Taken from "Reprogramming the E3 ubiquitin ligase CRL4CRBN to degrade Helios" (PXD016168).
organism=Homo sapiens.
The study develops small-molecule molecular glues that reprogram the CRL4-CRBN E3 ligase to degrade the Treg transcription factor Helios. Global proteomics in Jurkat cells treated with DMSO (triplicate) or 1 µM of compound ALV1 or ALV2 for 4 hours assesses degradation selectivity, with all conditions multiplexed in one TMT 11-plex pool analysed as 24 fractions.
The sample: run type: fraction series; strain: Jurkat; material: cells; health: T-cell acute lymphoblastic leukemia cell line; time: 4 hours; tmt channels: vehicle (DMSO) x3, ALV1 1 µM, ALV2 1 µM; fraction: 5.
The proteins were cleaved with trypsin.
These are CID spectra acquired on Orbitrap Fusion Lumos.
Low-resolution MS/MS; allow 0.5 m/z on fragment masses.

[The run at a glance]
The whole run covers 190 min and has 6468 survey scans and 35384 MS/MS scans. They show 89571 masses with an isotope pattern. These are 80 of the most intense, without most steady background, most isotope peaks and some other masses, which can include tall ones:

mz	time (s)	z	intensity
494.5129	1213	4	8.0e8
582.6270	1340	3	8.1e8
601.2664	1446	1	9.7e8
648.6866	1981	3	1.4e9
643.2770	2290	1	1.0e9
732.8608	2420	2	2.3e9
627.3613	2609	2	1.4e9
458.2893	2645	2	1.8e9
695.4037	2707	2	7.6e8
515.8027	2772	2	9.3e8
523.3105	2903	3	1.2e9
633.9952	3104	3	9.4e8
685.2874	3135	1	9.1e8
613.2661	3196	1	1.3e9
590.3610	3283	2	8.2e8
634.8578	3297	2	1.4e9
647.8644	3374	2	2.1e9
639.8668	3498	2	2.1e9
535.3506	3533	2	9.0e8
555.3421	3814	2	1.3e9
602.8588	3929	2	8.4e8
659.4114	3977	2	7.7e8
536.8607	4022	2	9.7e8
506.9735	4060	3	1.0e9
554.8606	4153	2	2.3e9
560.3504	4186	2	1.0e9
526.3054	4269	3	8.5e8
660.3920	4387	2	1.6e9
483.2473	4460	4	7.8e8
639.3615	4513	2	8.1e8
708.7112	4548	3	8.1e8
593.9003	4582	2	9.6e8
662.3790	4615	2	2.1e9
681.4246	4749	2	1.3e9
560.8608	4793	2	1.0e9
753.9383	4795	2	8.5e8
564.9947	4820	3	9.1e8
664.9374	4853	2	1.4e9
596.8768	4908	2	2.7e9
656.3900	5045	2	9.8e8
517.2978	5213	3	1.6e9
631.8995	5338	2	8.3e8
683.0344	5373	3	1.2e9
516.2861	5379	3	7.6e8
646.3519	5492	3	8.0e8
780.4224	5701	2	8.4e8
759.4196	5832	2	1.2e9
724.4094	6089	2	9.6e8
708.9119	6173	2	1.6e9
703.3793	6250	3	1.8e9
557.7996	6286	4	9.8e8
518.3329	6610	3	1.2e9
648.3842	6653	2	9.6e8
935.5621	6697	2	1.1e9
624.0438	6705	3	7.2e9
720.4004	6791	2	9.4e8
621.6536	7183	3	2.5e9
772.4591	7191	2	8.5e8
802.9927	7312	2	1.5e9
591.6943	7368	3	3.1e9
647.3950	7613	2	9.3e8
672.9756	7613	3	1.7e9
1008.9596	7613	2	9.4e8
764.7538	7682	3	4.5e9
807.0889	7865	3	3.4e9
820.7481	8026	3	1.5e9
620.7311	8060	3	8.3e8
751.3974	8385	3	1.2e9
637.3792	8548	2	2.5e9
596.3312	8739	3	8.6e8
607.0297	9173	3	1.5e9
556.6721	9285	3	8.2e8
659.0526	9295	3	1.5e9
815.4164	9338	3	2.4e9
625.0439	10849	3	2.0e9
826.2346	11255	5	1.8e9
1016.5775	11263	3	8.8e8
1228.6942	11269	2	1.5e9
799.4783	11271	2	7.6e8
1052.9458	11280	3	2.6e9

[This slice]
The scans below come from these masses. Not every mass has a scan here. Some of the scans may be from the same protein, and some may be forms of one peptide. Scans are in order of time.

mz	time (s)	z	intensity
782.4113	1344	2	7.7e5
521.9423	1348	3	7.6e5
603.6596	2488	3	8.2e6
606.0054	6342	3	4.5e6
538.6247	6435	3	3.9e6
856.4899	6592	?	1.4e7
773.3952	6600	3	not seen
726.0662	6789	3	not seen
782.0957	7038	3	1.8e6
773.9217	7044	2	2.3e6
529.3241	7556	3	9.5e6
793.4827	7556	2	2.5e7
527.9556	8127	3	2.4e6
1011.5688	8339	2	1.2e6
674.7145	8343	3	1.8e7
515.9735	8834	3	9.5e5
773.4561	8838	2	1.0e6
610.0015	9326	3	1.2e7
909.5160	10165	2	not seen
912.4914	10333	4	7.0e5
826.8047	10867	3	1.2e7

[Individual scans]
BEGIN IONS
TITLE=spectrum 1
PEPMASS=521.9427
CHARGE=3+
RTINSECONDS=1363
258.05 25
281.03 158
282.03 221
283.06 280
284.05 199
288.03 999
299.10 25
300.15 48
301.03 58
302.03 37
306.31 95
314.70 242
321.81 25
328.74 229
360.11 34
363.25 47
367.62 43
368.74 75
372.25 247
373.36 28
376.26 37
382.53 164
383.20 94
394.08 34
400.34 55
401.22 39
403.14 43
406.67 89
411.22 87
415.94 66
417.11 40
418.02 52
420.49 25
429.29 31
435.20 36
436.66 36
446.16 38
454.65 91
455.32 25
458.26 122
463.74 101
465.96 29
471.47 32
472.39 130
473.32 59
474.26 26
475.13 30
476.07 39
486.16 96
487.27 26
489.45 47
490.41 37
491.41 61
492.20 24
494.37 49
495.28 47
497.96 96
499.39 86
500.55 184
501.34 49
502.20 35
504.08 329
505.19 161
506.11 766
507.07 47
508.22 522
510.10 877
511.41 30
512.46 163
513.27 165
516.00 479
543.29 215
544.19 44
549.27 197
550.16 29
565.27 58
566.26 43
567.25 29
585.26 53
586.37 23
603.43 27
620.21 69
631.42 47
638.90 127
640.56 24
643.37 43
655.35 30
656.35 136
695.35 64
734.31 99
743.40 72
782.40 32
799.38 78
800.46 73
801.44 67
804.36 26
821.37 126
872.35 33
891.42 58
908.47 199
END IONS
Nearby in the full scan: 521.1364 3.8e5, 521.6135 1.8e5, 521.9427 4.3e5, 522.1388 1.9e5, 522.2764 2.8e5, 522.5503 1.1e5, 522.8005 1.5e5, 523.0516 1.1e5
Peptide matches:
1) [+229.1629]-AQNISSNANM[+15.9949]LR | high, 99%
Assigned peaks:
288.03 y(2) +LR
435.20 y(3) +M[+15.9949]
549.27 y(4) +N
620.21 y(5) +A
734.31 y(6) +N
821.37 y(7) +S
908.47 y(8) +S
454.65 y(8) 2+
429.29 b(2) +[+229.1629]-AQ
543.29 b(3) +N
656.35 b(4) +I
743.40 b(5) +S
508.22 b(8) 2+ +SNA
638.90 b(10) 2+ +NM[+15.9949]
406.67 b(6)-H2O 2+
463.74 b(7)-H2O 2+
499.39 b(8)-H2O 2+
411.22 y(7) 2+ or b(2)-H2O
516.00 prec-H2O 3+
544.19 b(3) isotope
550.16 y(4) isotope

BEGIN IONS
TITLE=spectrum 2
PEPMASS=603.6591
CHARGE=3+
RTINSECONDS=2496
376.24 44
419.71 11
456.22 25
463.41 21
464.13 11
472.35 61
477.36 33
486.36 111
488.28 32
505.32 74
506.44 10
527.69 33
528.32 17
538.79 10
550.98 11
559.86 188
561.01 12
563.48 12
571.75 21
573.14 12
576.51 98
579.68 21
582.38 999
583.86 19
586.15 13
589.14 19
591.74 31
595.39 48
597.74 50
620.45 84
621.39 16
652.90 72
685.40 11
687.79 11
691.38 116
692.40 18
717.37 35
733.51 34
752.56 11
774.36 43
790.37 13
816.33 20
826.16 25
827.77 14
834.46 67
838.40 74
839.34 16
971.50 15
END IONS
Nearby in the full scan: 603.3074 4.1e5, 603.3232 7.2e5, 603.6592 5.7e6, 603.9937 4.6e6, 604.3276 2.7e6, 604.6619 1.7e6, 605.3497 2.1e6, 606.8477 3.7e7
Peptide matches:
1) [+229.1629]-LIYNTHM[+15.9949]ADEK[+229.1629] | high, 99%
Assigned peaks:
376.24 y(1) +K[+229.1629]
505.32 y(2) +E
620.45 y(3) +D
691.38 y(4) +A
838.40 y(5) +M[+15.9949]
456.22 b(2) +[+229.1629]-LI
733.51 b(4) +YN
834.46 b(5) +T
486.36 b(6) 2+ +H
559.86 b(7) 2+ +M[+15.9949]
595.39 b(8) 2+ +A
652.90 b(9) 2+ +D
717.37 b(10) 2+ +E
477.36 b(6)-H2O 2+
506.44 y(2) isotope
621.39 y(3) isotope
692.40 y(4) isotope
839.34 y(5) isotope

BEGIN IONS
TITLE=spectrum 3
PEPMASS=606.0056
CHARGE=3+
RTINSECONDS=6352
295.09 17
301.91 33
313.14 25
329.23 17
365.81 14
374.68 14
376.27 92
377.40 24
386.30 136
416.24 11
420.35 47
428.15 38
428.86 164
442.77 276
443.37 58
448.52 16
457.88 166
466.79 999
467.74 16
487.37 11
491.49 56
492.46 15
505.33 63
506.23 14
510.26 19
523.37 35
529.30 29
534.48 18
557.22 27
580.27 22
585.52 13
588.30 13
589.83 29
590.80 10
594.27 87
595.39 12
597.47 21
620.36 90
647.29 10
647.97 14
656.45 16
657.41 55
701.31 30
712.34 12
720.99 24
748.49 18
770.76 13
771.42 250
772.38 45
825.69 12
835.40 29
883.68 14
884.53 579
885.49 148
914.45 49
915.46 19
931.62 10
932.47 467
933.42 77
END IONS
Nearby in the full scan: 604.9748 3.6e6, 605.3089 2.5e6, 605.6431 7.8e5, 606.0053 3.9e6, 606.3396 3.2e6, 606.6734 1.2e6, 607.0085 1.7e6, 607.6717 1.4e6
Peptide matches:
1) [+229.1629]-WLQNIPSQDEK[+229.1629] | high, 99%
Assigned peaks:
376.27 y(1) +K[+229.1629]
505.33 y(2) +E
620.36 y(3) +D
835.40 y(5) +SQ
932.47 y(6) +P
466.79 y(6) 2+
523.37 y(7) 2+ +I
580.27 y(8) 2+ +N
529.30 b(2) +[+229.1629]-WL
657.41 b(3) +Q
771.42 b(4) +N
386.30 b(4) 2+
884.53 b(5) +I
442.77 b(5) 2+
491.49 b(6) 2+ +P
720.99 b(10) 2+
914.45 y(6)-H2O
457.88 y(6)-H2O 2+
589.83 b(8)-H2O 2+
377.40 y(1) isotope
506.23 y(2) isotope
772.38 b(4) isotope
885.49 b(5) isotope
915.46 y(6)-H2O isotope
933.42 y(6) isotope

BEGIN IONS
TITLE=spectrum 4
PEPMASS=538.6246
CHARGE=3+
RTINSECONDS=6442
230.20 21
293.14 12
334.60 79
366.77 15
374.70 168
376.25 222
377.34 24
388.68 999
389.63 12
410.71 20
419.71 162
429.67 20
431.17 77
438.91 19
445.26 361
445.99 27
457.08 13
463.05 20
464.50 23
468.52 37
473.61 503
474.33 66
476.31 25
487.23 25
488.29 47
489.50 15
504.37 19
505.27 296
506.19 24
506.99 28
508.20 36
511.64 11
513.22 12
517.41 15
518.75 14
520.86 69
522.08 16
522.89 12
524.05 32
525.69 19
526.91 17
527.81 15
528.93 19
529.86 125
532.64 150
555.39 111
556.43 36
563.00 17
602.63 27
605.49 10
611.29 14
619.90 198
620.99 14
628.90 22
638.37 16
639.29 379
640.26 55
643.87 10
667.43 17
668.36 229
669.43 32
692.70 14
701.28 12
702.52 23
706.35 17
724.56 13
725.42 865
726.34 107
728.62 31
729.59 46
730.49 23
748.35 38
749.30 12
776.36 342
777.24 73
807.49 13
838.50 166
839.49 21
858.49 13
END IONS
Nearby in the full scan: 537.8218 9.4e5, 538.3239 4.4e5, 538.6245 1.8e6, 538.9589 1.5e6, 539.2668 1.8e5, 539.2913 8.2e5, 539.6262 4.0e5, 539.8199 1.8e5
Peptide matches:
1) [+229.1629]-FMMHLGYEK[+229.1629] | high, 99%
Assigned peaks:
376.25 y(1) +K[+229.1629]
505.27 y(2) +E
668.36 y(3) +Y
725.42 y(4) +G
838.50 y(5) +L
419.71 y(5) 2+
508.20 b(2) +[+229.1629]-FM
639.29 b(3) +M
776.36 b(4) +H
388.68 b(4) 2+
445.26 b(5) 2+ +L
473.61 b(6) 2+ +G
555.39 b(7) 2+ +Y
532.64 prec-H2O 3+
506.19 y(2) isotope
640.26 b(3) isotope
669.43 y(3) isotope
726.34 y(4) isotope
777.24 b(4) isotope
839.49 y(5) isotope

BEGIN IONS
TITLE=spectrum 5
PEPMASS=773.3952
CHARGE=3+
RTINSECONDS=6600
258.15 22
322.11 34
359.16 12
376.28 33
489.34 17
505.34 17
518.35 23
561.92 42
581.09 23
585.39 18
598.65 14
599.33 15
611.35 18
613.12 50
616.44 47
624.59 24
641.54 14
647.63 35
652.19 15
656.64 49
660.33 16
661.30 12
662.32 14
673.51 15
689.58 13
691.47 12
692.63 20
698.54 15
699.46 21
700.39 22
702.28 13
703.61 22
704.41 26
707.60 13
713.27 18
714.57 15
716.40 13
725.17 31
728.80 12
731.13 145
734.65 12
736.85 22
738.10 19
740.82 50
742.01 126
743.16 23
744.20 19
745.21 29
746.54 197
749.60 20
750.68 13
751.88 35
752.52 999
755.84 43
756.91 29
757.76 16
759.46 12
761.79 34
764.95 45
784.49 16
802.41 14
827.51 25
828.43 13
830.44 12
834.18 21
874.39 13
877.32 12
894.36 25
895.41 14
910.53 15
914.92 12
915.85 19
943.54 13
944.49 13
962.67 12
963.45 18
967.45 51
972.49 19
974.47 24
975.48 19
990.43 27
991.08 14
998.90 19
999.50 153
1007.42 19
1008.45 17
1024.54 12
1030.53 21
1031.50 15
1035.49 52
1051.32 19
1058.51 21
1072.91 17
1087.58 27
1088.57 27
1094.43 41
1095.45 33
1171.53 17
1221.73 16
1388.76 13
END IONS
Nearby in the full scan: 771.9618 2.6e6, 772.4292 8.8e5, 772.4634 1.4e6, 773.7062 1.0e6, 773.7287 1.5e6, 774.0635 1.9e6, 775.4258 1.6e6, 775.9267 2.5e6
Peptide matches:
1) [+229.1629]-EILLEM[+15.9949]IHSIQNSQDM[+15.9949]R | high, 99%
Assigned peaks:
322.11 y(2) +M[+15.9949]R
894.36 y(7)
1094.43 y(9) +SI
746.54 y(12) 2+ +M[+15.9949]IH
827.51 b(5)
974.47 b(6) +M[+15.9949]
1087.58 b(7) +I
834.18 b(12) 2+
999.50 b(15) 2+ +SQD
828.43 b(5) isotope
895.41 y(7) isotope
975.48 b(6) isotope
1095.45 y(9) isotope

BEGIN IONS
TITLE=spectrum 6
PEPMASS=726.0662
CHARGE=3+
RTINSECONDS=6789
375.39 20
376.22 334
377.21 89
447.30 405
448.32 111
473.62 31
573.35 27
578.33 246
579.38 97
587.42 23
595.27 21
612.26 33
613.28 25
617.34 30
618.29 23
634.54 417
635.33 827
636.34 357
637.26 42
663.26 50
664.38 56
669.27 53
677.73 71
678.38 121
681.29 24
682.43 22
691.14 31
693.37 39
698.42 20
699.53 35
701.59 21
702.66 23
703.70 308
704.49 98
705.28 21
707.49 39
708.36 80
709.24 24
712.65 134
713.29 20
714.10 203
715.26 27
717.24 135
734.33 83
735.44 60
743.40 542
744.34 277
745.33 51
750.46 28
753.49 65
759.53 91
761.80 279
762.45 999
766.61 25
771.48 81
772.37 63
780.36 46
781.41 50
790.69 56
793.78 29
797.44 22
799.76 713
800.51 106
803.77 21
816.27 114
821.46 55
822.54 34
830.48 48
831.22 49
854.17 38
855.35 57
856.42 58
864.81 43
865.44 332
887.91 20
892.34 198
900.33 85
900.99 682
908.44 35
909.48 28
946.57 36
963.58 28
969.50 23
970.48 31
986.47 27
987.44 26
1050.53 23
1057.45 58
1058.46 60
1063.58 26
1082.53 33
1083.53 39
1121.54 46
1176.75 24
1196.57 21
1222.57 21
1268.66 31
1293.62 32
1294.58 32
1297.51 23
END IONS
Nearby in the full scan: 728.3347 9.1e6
Peptide matches:
1) [+229.1629]-TNQGIPELNASSVGMAK[+229.1629] via the M+1 peak | fairly high, 90%
Assigned peaks:
376.22 y(1) +K[+229.1629]
447.30 y(2) +A
578.33 y(3) +M
635.33 y(4) +G
734.33 y(5) +V
821.46 y(6) +S
908.44 y(7) +S
717.24 y(12) 2+
573.35 b(3) +[+229.1629]-TNQ
743.40 b(5) +GI
969.50 b(7) +PE
1082.53 b(8) +L
1196.57 b(9) +N
634.54 b(10) 2+ +A
799.76 b(14) 2+
865.44 b(15) 2+ +M
900.33 b(16) 2+ +A
617.34 y(4)-H2O
612.26 b(4)-H2O
761.80 b(13)-H2O 2+
377.21 y(1) isotope
448.32 y(2) isotope
579.38 y(3) isotope
636.34 y(4) isotope
744.34 b(5) isotope

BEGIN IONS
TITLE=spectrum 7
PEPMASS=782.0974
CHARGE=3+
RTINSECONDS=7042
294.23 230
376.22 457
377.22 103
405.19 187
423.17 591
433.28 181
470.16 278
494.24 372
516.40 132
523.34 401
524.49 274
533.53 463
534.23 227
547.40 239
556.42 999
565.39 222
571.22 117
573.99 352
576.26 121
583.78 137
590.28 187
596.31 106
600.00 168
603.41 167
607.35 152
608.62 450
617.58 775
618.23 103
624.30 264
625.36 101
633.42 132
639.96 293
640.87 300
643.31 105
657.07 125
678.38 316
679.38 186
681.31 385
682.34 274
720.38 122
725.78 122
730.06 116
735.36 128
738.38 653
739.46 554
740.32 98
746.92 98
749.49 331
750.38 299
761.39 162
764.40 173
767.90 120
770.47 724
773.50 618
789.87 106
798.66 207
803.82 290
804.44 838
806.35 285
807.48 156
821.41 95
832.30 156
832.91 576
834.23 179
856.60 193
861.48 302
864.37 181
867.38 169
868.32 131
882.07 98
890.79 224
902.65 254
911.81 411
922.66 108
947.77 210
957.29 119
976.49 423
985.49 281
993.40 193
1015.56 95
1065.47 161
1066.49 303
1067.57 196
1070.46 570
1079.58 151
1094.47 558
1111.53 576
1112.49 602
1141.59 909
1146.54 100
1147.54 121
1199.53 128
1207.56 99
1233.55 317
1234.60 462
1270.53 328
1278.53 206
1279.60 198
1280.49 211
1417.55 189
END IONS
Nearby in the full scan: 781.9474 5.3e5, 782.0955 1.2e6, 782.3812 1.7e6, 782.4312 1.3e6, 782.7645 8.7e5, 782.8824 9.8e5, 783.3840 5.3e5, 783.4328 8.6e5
Peptide matches:
1) [+229.1629]-HVVIAGPQDSPFEGGTFK[+229.1629] | high, 99%
Assigned peaks:
376.22 y(1) +K[+229.1629]
523.34 y(2) +F
624.30 y(3) +T
681.31 y(4) +G
738.38 y(5) +G
867.38 y(6) +E
1111.53 y(8) +PF
556.42 y(8) 2+
600.00 y(9) 2+ +S
798.66 y(13) 2+
678.38 b(4)
749.49 b(5) +A
516.40 b(8) 2+ +GPQ
1146.54 b(9) +D
573.99 b(9) 2+
1233.55 b(10) +S
617.58 b(10) 2+
803.82 b(13) 2+ +PFE
832.91 b(14) 2+ +G
911.81 b(16) 2+ +GT
985.49 b(17) 2+ +F
607.35 y(3)-NH3
720.38 y(5)-H2O
377.22 y(1) isotope
625.36 y(3) isotope

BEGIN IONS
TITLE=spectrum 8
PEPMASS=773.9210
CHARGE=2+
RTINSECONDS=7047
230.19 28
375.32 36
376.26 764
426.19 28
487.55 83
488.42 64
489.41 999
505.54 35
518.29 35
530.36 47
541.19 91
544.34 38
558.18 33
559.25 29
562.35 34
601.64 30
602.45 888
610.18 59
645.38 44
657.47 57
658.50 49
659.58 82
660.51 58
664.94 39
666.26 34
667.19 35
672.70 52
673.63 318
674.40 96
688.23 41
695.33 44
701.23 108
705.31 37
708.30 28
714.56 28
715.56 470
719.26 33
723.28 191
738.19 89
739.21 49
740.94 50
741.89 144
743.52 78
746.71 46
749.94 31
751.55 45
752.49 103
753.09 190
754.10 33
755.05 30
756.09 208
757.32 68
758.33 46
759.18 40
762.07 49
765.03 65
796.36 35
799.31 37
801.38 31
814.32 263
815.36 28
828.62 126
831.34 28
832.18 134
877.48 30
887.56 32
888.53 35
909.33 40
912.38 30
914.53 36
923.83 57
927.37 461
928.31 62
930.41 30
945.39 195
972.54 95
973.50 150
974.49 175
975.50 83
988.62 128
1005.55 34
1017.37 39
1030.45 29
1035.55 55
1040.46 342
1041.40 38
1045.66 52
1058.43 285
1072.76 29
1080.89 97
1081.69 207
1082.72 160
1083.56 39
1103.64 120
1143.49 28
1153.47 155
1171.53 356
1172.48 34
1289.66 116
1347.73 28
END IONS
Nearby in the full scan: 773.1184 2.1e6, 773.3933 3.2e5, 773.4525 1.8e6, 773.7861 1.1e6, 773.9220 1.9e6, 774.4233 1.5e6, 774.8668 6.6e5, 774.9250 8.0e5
Peptide matches:
1) EQGEDC[+57.0215]LLLLK[+229.1629] | high, 99%
Assigned peaks:
376.26 y(1) +K[+229.1629]
489.41 y(2) +L
602.45 y(3) +L
715.56 y(4) +L
828.62 y(5) +L
988.62 y(6) +C[+57.0215]
1103.64 y(7) +D
1289.66 y(9) +GE
645.38 y(9) 2+
719.26 b(6)
832.18 b(7) +L
945.39 b(8) +L
1058.43 b(9) +L
1171.53 b(10) +L
426.19 b(4)-H2O
541.19 b(5)-H2O
701.23 b(6)-H2O
814.32 b(7)-H2O
927.37 b(8)-H2O
1040.46 b(9)-H2O
1153.47 b(10)-H2O
230.19 a(2)
1030.45 a(9)
1172.48 b(10) isotope

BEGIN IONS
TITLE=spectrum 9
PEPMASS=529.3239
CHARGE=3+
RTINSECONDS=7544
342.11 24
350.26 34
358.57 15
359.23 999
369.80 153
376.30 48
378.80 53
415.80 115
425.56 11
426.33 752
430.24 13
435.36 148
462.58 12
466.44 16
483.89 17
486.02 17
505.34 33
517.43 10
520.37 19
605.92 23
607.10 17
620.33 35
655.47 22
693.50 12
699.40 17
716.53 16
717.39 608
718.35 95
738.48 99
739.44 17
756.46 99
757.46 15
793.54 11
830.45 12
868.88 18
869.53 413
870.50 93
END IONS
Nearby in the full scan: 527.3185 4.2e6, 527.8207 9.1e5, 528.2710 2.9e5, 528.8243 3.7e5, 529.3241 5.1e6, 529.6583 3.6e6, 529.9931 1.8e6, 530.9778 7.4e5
Peptide matches:
1) [+229.1629]-VINVTLPDEK[+229.1629] | high, 99%
Assigned peaks:
376.30 y(1) +K[+229.1629]
505.34 y(2) +E
620.33 y(3) +D
717.39 y(4) +P
830.45 y(5) +L
415.80 y(5) 2+
655.47 b(4)
756.46 b(5) +T
378.80 b(5) 2+
869.53 b(6) +L
435.36 b(6) 2+
605.92 b(9) 2+ +PDE
738.48 b(5)-H2O
369.80 b(5)-H2O 2+
426.33 b(6)-H2O 2+
359.23 y(4) 2+ or y(1)-NH3
718.35 y(4) isotope
757.46 b(5) isotope
870.50 b(6) isotope

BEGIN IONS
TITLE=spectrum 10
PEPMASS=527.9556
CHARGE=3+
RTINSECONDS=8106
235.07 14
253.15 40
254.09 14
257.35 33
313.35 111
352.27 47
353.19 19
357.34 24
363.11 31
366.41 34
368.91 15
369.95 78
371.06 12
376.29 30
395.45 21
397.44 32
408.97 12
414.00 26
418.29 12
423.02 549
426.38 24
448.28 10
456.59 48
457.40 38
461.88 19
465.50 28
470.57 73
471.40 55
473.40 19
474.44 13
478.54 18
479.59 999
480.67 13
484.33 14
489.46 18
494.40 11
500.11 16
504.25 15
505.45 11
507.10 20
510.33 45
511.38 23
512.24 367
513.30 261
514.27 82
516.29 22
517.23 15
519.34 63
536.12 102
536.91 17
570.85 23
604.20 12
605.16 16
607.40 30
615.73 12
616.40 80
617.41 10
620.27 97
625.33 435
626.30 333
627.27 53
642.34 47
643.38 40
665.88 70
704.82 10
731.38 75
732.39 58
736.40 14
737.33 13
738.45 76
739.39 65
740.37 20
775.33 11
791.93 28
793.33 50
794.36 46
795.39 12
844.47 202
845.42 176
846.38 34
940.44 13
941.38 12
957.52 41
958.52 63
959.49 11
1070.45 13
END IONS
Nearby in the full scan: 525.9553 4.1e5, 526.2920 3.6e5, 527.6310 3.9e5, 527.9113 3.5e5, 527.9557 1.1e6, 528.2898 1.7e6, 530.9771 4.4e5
Peptide matches:
1) [+229.1629]-STPTDLILC[+57.0215]VPH | high, 99%
Assigned peaks:
253.15 y(2) +PH
352.27 y(3) +V
512.24 y(4) +C[+57.0215]
625.33 y(5) +L
313.35 y(5) 2+
738.45 y(6) +I
369.95 y(6) 2+
426.38 y(7) 2+ +L
616.40 b(4)
731.38 b(5) +D
844.47 b(6) +L
423.02 b(6) 2+
957.52 b(7) +I
479.59 b(7) 2+
536.12 b(8) 2+ +L
617.41 b(4) isotope

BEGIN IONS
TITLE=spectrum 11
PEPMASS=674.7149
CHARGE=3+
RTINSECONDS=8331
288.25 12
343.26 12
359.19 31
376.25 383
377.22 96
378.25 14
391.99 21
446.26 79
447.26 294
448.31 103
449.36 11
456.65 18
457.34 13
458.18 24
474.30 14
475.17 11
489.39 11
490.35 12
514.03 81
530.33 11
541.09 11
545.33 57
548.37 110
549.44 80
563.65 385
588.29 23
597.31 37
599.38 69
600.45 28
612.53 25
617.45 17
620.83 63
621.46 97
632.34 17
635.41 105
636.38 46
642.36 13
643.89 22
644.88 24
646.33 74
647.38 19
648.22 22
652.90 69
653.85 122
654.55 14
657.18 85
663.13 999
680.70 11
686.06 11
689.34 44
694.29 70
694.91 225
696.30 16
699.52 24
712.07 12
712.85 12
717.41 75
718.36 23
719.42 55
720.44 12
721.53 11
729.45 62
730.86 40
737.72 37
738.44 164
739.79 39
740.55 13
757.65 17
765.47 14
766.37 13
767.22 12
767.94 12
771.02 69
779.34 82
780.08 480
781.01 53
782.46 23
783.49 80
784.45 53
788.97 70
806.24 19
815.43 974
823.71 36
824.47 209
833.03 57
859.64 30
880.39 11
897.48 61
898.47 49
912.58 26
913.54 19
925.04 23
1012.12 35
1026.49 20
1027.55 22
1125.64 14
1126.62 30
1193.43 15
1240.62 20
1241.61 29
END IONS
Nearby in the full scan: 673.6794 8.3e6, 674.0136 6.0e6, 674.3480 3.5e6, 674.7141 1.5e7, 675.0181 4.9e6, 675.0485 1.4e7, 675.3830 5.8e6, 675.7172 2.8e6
Peptide matches:
1) [+229.1629]-IQQAIENVDFSTAK[+229.1629] | high, 99%
Assigned peaks:
376.25 y(1) +K[+229.1629]
447.26 y(2) +A
548.37 y(3) +T
635.41 y(4) +S
782.46 y(5) +F
897.48 y(6) +D
599.38 b(3) +[+229.1629]-IQQ
783.49 b(5) +AI
912.58 b(6) +E
514.03 b(7) 2+ +N
563.65 b(8) 2+ +V
1240.62 b(9) +D
779.34 b(12)-H2O 2+
377.22 y(1) isotope
448.31 y(2) isotope
600.45 b(3) isotope
636.38 y(4) isotope
784.45 b(5) isotope
913.54 b(6) isotope

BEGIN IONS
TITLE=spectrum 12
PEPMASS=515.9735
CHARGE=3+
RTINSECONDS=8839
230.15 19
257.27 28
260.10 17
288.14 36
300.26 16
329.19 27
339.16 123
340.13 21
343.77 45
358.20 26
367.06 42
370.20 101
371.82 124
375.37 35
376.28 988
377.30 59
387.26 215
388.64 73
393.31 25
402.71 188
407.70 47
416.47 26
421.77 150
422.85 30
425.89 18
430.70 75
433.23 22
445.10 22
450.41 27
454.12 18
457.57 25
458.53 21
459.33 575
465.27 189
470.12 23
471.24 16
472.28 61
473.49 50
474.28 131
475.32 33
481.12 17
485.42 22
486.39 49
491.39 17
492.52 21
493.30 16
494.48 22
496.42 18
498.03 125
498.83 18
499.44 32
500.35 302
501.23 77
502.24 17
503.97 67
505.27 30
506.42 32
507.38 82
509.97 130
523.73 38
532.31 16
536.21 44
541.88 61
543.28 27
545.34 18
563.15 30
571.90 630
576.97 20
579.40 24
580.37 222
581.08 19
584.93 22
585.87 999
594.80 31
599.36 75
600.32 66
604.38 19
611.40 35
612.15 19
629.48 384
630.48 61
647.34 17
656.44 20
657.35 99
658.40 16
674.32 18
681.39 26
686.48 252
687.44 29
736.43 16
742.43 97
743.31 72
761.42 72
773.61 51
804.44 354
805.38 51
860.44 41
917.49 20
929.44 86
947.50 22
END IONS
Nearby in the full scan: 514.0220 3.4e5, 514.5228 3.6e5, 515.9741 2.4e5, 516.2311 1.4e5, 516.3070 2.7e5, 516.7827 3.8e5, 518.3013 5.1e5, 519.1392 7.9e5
Peptide matches:
1) [+229.1629]-LSEDSVSVLVLR | fairly high, 95%
Assigned peaks:
288.14 y(2) +LR
387.26 y(3) +V
500.35 y(4) +L
599.36 y(5) +V
761.42 b(5)
860.44 b(6) +V
947.50 b(7) +S
474.28 b(7) 2+
580.37 b(9) 2+ +VL
370.20 y(3)-NH3
421.77 b(6)-H2O 2+
929.44 b(7)-H2O
465.27 b(7)-H2O 2+
686.48 y(6) or b(11) 2+
509.97 prec-H2O 3+
501.23 y(4) isotope

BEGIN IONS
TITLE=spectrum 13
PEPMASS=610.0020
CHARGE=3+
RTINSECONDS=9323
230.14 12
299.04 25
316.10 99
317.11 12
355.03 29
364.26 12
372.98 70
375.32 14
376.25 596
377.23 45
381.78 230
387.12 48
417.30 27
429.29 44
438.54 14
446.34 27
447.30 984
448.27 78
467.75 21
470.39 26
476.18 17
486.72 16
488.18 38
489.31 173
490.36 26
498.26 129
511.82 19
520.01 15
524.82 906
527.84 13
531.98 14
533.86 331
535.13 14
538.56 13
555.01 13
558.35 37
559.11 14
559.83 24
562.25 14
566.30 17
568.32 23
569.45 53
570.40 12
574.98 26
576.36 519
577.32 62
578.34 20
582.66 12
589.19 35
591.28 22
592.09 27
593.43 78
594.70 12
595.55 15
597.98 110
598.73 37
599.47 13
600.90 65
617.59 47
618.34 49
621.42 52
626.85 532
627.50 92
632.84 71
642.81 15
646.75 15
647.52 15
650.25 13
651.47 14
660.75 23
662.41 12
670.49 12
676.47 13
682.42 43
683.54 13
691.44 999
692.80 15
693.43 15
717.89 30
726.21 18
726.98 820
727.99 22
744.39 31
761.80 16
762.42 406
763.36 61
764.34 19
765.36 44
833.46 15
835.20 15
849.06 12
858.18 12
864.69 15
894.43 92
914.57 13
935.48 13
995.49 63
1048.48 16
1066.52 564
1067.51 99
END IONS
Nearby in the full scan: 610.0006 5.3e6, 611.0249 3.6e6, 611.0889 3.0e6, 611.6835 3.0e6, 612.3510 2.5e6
Peptide matches:
1) [+229.1629]-STSLFETAWEAK[+229.1629] | high, 99%
Assigned peaks:
376.25 y(1) +K[+229.1629]
447.30 y(2) +A
576.36 y(3) +E
762.42 y(4) +W
381.78 y(4) 2+
417.30 y(5) 2+ +A
467.75 y(6) 2+ +T
618.34 b(4)
765.36 b(5) +F
894.43 b(6) +E
995.49 b(7) +T
498.26 b(7) 2+
1066.52 b(8) +A
533.86 b(8) 2+
626.85 b(9) 2+ +W
691.44 b(10) 2+ +E
726.98 b(11) 2+ +A
429.29 y(2)-H2O
558.35 y(3)-H2O
744.39 y(4)-H2O
489.31 b(7)-H2O 2+
524.82 b(8)-H2O 2+
377.23 y(1) isotope
448.27 y(2) isotope
577.32 y(3) isotope
763.36 y(4) isotope
1067.51 b(8) isotope

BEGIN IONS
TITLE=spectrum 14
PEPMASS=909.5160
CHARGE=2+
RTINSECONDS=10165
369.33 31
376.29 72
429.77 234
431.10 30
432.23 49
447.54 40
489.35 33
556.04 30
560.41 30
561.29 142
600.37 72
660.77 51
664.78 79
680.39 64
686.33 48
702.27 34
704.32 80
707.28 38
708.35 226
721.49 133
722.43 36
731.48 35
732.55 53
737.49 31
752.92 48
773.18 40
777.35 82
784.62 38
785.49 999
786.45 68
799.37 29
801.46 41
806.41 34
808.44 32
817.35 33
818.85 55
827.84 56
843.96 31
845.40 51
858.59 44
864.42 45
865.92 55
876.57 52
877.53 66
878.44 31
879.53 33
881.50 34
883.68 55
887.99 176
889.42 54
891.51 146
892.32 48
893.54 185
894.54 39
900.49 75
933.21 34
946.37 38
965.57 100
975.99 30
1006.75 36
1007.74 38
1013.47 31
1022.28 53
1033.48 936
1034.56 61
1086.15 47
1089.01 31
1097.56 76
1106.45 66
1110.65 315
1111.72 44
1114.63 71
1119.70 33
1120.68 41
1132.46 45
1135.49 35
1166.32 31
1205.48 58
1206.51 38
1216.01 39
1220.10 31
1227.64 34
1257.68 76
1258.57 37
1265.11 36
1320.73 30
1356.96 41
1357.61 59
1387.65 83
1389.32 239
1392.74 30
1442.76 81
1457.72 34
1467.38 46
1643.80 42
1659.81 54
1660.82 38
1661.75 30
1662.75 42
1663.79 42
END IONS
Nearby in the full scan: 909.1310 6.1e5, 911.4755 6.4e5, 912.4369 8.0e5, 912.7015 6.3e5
Peptide matches:
1) [+229.1629]-MAEFPLDPQLAK[+229.1629] | high, 99%
Assigned peaks:
376.29 y(1) +K[+229.1629]
560.41 y(3) +LA
785.49 y(5) +PQ
1110.65 y(8) +PLD
1257.68 y(9) +F
1457.72 y(11) +AE
432.23 b(2) +[+229.1629]-MA
561.29 b(3) +E
708.35 b(4) +F
1033.48 b(7) +PLD
1442.76 b(11)
680.39 a(4)
777.35 a(5)
786.45 y(5) isotope
1034.56 b(7) isotope
1111.72 y(8) isotope

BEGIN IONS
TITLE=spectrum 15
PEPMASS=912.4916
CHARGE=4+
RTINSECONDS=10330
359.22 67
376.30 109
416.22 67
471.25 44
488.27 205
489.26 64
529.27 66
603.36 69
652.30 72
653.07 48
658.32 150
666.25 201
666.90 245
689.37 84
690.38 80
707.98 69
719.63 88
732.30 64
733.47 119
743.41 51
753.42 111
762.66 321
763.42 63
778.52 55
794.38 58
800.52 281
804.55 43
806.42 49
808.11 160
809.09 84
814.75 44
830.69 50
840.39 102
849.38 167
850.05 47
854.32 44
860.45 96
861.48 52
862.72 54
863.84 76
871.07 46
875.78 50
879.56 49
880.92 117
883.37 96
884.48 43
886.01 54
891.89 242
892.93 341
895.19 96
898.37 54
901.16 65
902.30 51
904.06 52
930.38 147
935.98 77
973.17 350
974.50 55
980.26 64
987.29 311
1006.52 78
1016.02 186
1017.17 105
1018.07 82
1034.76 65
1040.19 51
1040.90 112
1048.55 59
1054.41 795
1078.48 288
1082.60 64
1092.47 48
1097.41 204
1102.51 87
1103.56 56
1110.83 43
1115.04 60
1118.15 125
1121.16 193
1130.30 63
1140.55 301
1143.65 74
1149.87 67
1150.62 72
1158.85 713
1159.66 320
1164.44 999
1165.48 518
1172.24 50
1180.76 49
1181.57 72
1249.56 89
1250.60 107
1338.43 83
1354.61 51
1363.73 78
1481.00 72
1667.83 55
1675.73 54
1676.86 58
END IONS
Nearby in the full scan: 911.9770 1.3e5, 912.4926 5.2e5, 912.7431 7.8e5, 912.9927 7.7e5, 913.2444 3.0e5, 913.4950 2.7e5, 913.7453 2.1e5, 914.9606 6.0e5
Peptide matches:
1) [+229.1629]-WLC[+57.0215]PSTK[+229.1629]PGEK[+229.1629]PSELFELQEDEALR | high, 99%
Assigned peaks:
359.22 y(3) +ALR
488.27 y(4) +E
603.36 y(5) +D
732.30 y(6) +E
860.45 y(7) +Q
1102.51 y(9) +EL
1249.56 y(10) +F
1675.73 y(14)
1158.85 y(18) 2+
891.89 y(19) 3+ +K[+229.1629]
416.22 b(1) +[+229.1629]-W
529.27 b(2) +L
689.37 b(3) +C[+57.0215]
974.50 b(6) +PST
666.25 b(7) 2+ +K[+229.1629]
808.11 b(10) 2+ +PGE
1078.48 b(13) 2+ +K[+229.1629]PS
719.63 b(13) 3+
762.66 b(14) 3+ +E
800.52 b(15) 3+ +L
849.38 b(16) 3+ +F
471.25 y(4)-NH3
489.26 y(4) isotope
861.48 y(7) isotope
1103.56 y(9) isotope
1676.86 y(14) isotope

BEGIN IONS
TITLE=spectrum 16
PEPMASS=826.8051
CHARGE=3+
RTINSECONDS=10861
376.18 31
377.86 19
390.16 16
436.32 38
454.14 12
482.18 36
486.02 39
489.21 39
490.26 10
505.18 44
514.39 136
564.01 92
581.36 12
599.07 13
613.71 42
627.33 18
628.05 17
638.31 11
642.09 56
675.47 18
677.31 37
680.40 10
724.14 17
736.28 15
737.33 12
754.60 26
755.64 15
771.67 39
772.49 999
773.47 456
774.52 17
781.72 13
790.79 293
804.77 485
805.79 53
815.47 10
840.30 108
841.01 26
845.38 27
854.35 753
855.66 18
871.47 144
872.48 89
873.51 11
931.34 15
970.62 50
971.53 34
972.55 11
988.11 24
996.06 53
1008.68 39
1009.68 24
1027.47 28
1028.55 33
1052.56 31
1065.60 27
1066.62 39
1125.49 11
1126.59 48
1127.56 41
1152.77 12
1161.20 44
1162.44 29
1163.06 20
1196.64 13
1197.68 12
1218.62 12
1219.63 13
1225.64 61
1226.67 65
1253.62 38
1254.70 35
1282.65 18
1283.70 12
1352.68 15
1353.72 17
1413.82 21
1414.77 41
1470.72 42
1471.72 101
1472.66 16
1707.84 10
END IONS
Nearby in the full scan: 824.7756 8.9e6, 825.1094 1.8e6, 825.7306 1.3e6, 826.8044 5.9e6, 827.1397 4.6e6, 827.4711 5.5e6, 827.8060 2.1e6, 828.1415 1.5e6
Peptide matches:
1) [+229.1629]-C[+57.0215]VPSVVVGVVGMGHVPGIEK[+229.1629] | high, 99%
Assigned peaks:
376.18 y(1) +K[+229.1629]
505.18 y(2) +E
772.49 y(5) +PGI
1008.68 y(7) +HV
1065.60 y(8) +G
1253.62 y(10) +GM
1352.68 y(11) +V
677.31 y(11) 2+
996.06 y(18) 2+
489.21 b(2) +[+229.1629]-C[+57.0215]V
970.62 b(7)
1027.47 b(8) +G
514.39 b(8) 2+
1126.59 b(9) +V
1225.64 b(10) +V
1282.65 b(11) +G
1413.82 b(12) +M
1470.72 b(13) +G
1052.56 b(19) 2+
804.77 y(14) 2+ or b(14) 2+
854.35 y(15) 2+ or b(15) 2+
871.47 y(6) or b(6)
490.26 b(2) isotope
773.47 y(5) isotope
971.53 b(7) isotope
1009.68 y(7) isotope
1127.56 b(9) isotope
1254.70 y(10) isotope
1283.70 b(11) isotope

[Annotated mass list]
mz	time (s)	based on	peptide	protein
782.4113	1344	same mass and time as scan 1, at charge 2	[+229.1629]-AQNISSNANM[+15.9949]LR	CKAP5
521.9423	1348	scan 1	[+229.1629]-AQNISSNANM[+15.9949]LR	CKAP5
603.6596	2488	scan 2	[+229.1629]-LIYNTHM[+15.9949]ADEK[+229.1629]	CKAP5
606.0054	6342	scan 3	[+229.1629]-WLQNIPSQDEK[+229.1629]	KNTC1
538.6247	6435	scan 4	[+229.1629]-FMMHLGYEK[+229.1629]	CKAP5
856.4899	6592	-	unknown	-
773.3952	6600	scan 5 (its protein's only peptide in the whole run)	[+229.1629]-EILLEM[+15.9949]IHSIQNSQDM[+15.9949]R	BAG2 (rests on one peptide)
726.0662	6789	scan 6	[+229.1629]-TNQGIPELNASSVGMAK[+229.1629] via the M+1 peak	PHKA2
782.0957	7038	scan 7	[+229.1629]-HVVIAGPQDSPFEGGTFK[+229.1629]	UBE2N
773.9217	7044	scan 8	EQGEDC[+57.0215]LLLLK[+229.1629]	KNTC1
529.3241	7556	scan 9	[+229.1629]-VINVTLPDEK[+229.1629]	DDX1
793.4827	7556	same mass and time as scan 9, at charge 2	[+229.1629]-VINVTLPDEK[+229.1629]	DDX1
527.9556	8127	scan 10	[+229.1629]-STPTDLILC[+57.0215]VPH	CKAP5
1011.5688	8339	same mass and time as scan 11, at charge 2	[+229.1629]-IQQAIENVDFSTAK[+229.1629]	KNTC1
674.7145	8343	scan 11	[+229.1629]-IQQAIENVDFSTAK[+229.1629]	KNTC1
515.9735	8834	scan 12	[+229.1629]-LSEDSVSVLVLR	KNTC1
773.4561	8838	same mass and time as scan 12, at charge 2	[+229.1629]-LSEDSVSVLVLR	KNTC1
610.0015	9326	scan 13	[+229.1629]-STSLFETAWEAK[+229.1629]	KNTC1
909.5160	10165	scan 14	[+229.1629]-MAEFPLDPQLAK[+229.1629]	DHX15
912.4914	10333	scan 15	[+229.1629]-WLC[+57.0215]PSTK[+229.1629]PGEK[+229.1629]PSELFELQEDEALR	KNTC1
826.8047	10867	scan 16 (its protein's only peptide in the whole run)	[+229.1629]-C[+57.0215]VPSVVVGVVGMGHVPGIEK[+229.1629]	TRABD (rests on one peptide)

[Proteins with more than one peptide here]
- Scans 1, 2, 4 and 10: 4 peptides of Cytoskeleton-associated protein 5 (CKAP5, Q14008). These scans cover residues 1011-1022, 1045-1053, 1442-1453 and 1594-1604 of its 2032 residues.
- Scans 3, 8, 11, 12, 13 and 15: 6 peptides of Kinetochore-associated protein 1 (KNTC1, P50748). These scans cover residues 172-185, 378-389, 771-782, 906-916, 1718-1728 and 1823-1847 of its 2209 residues.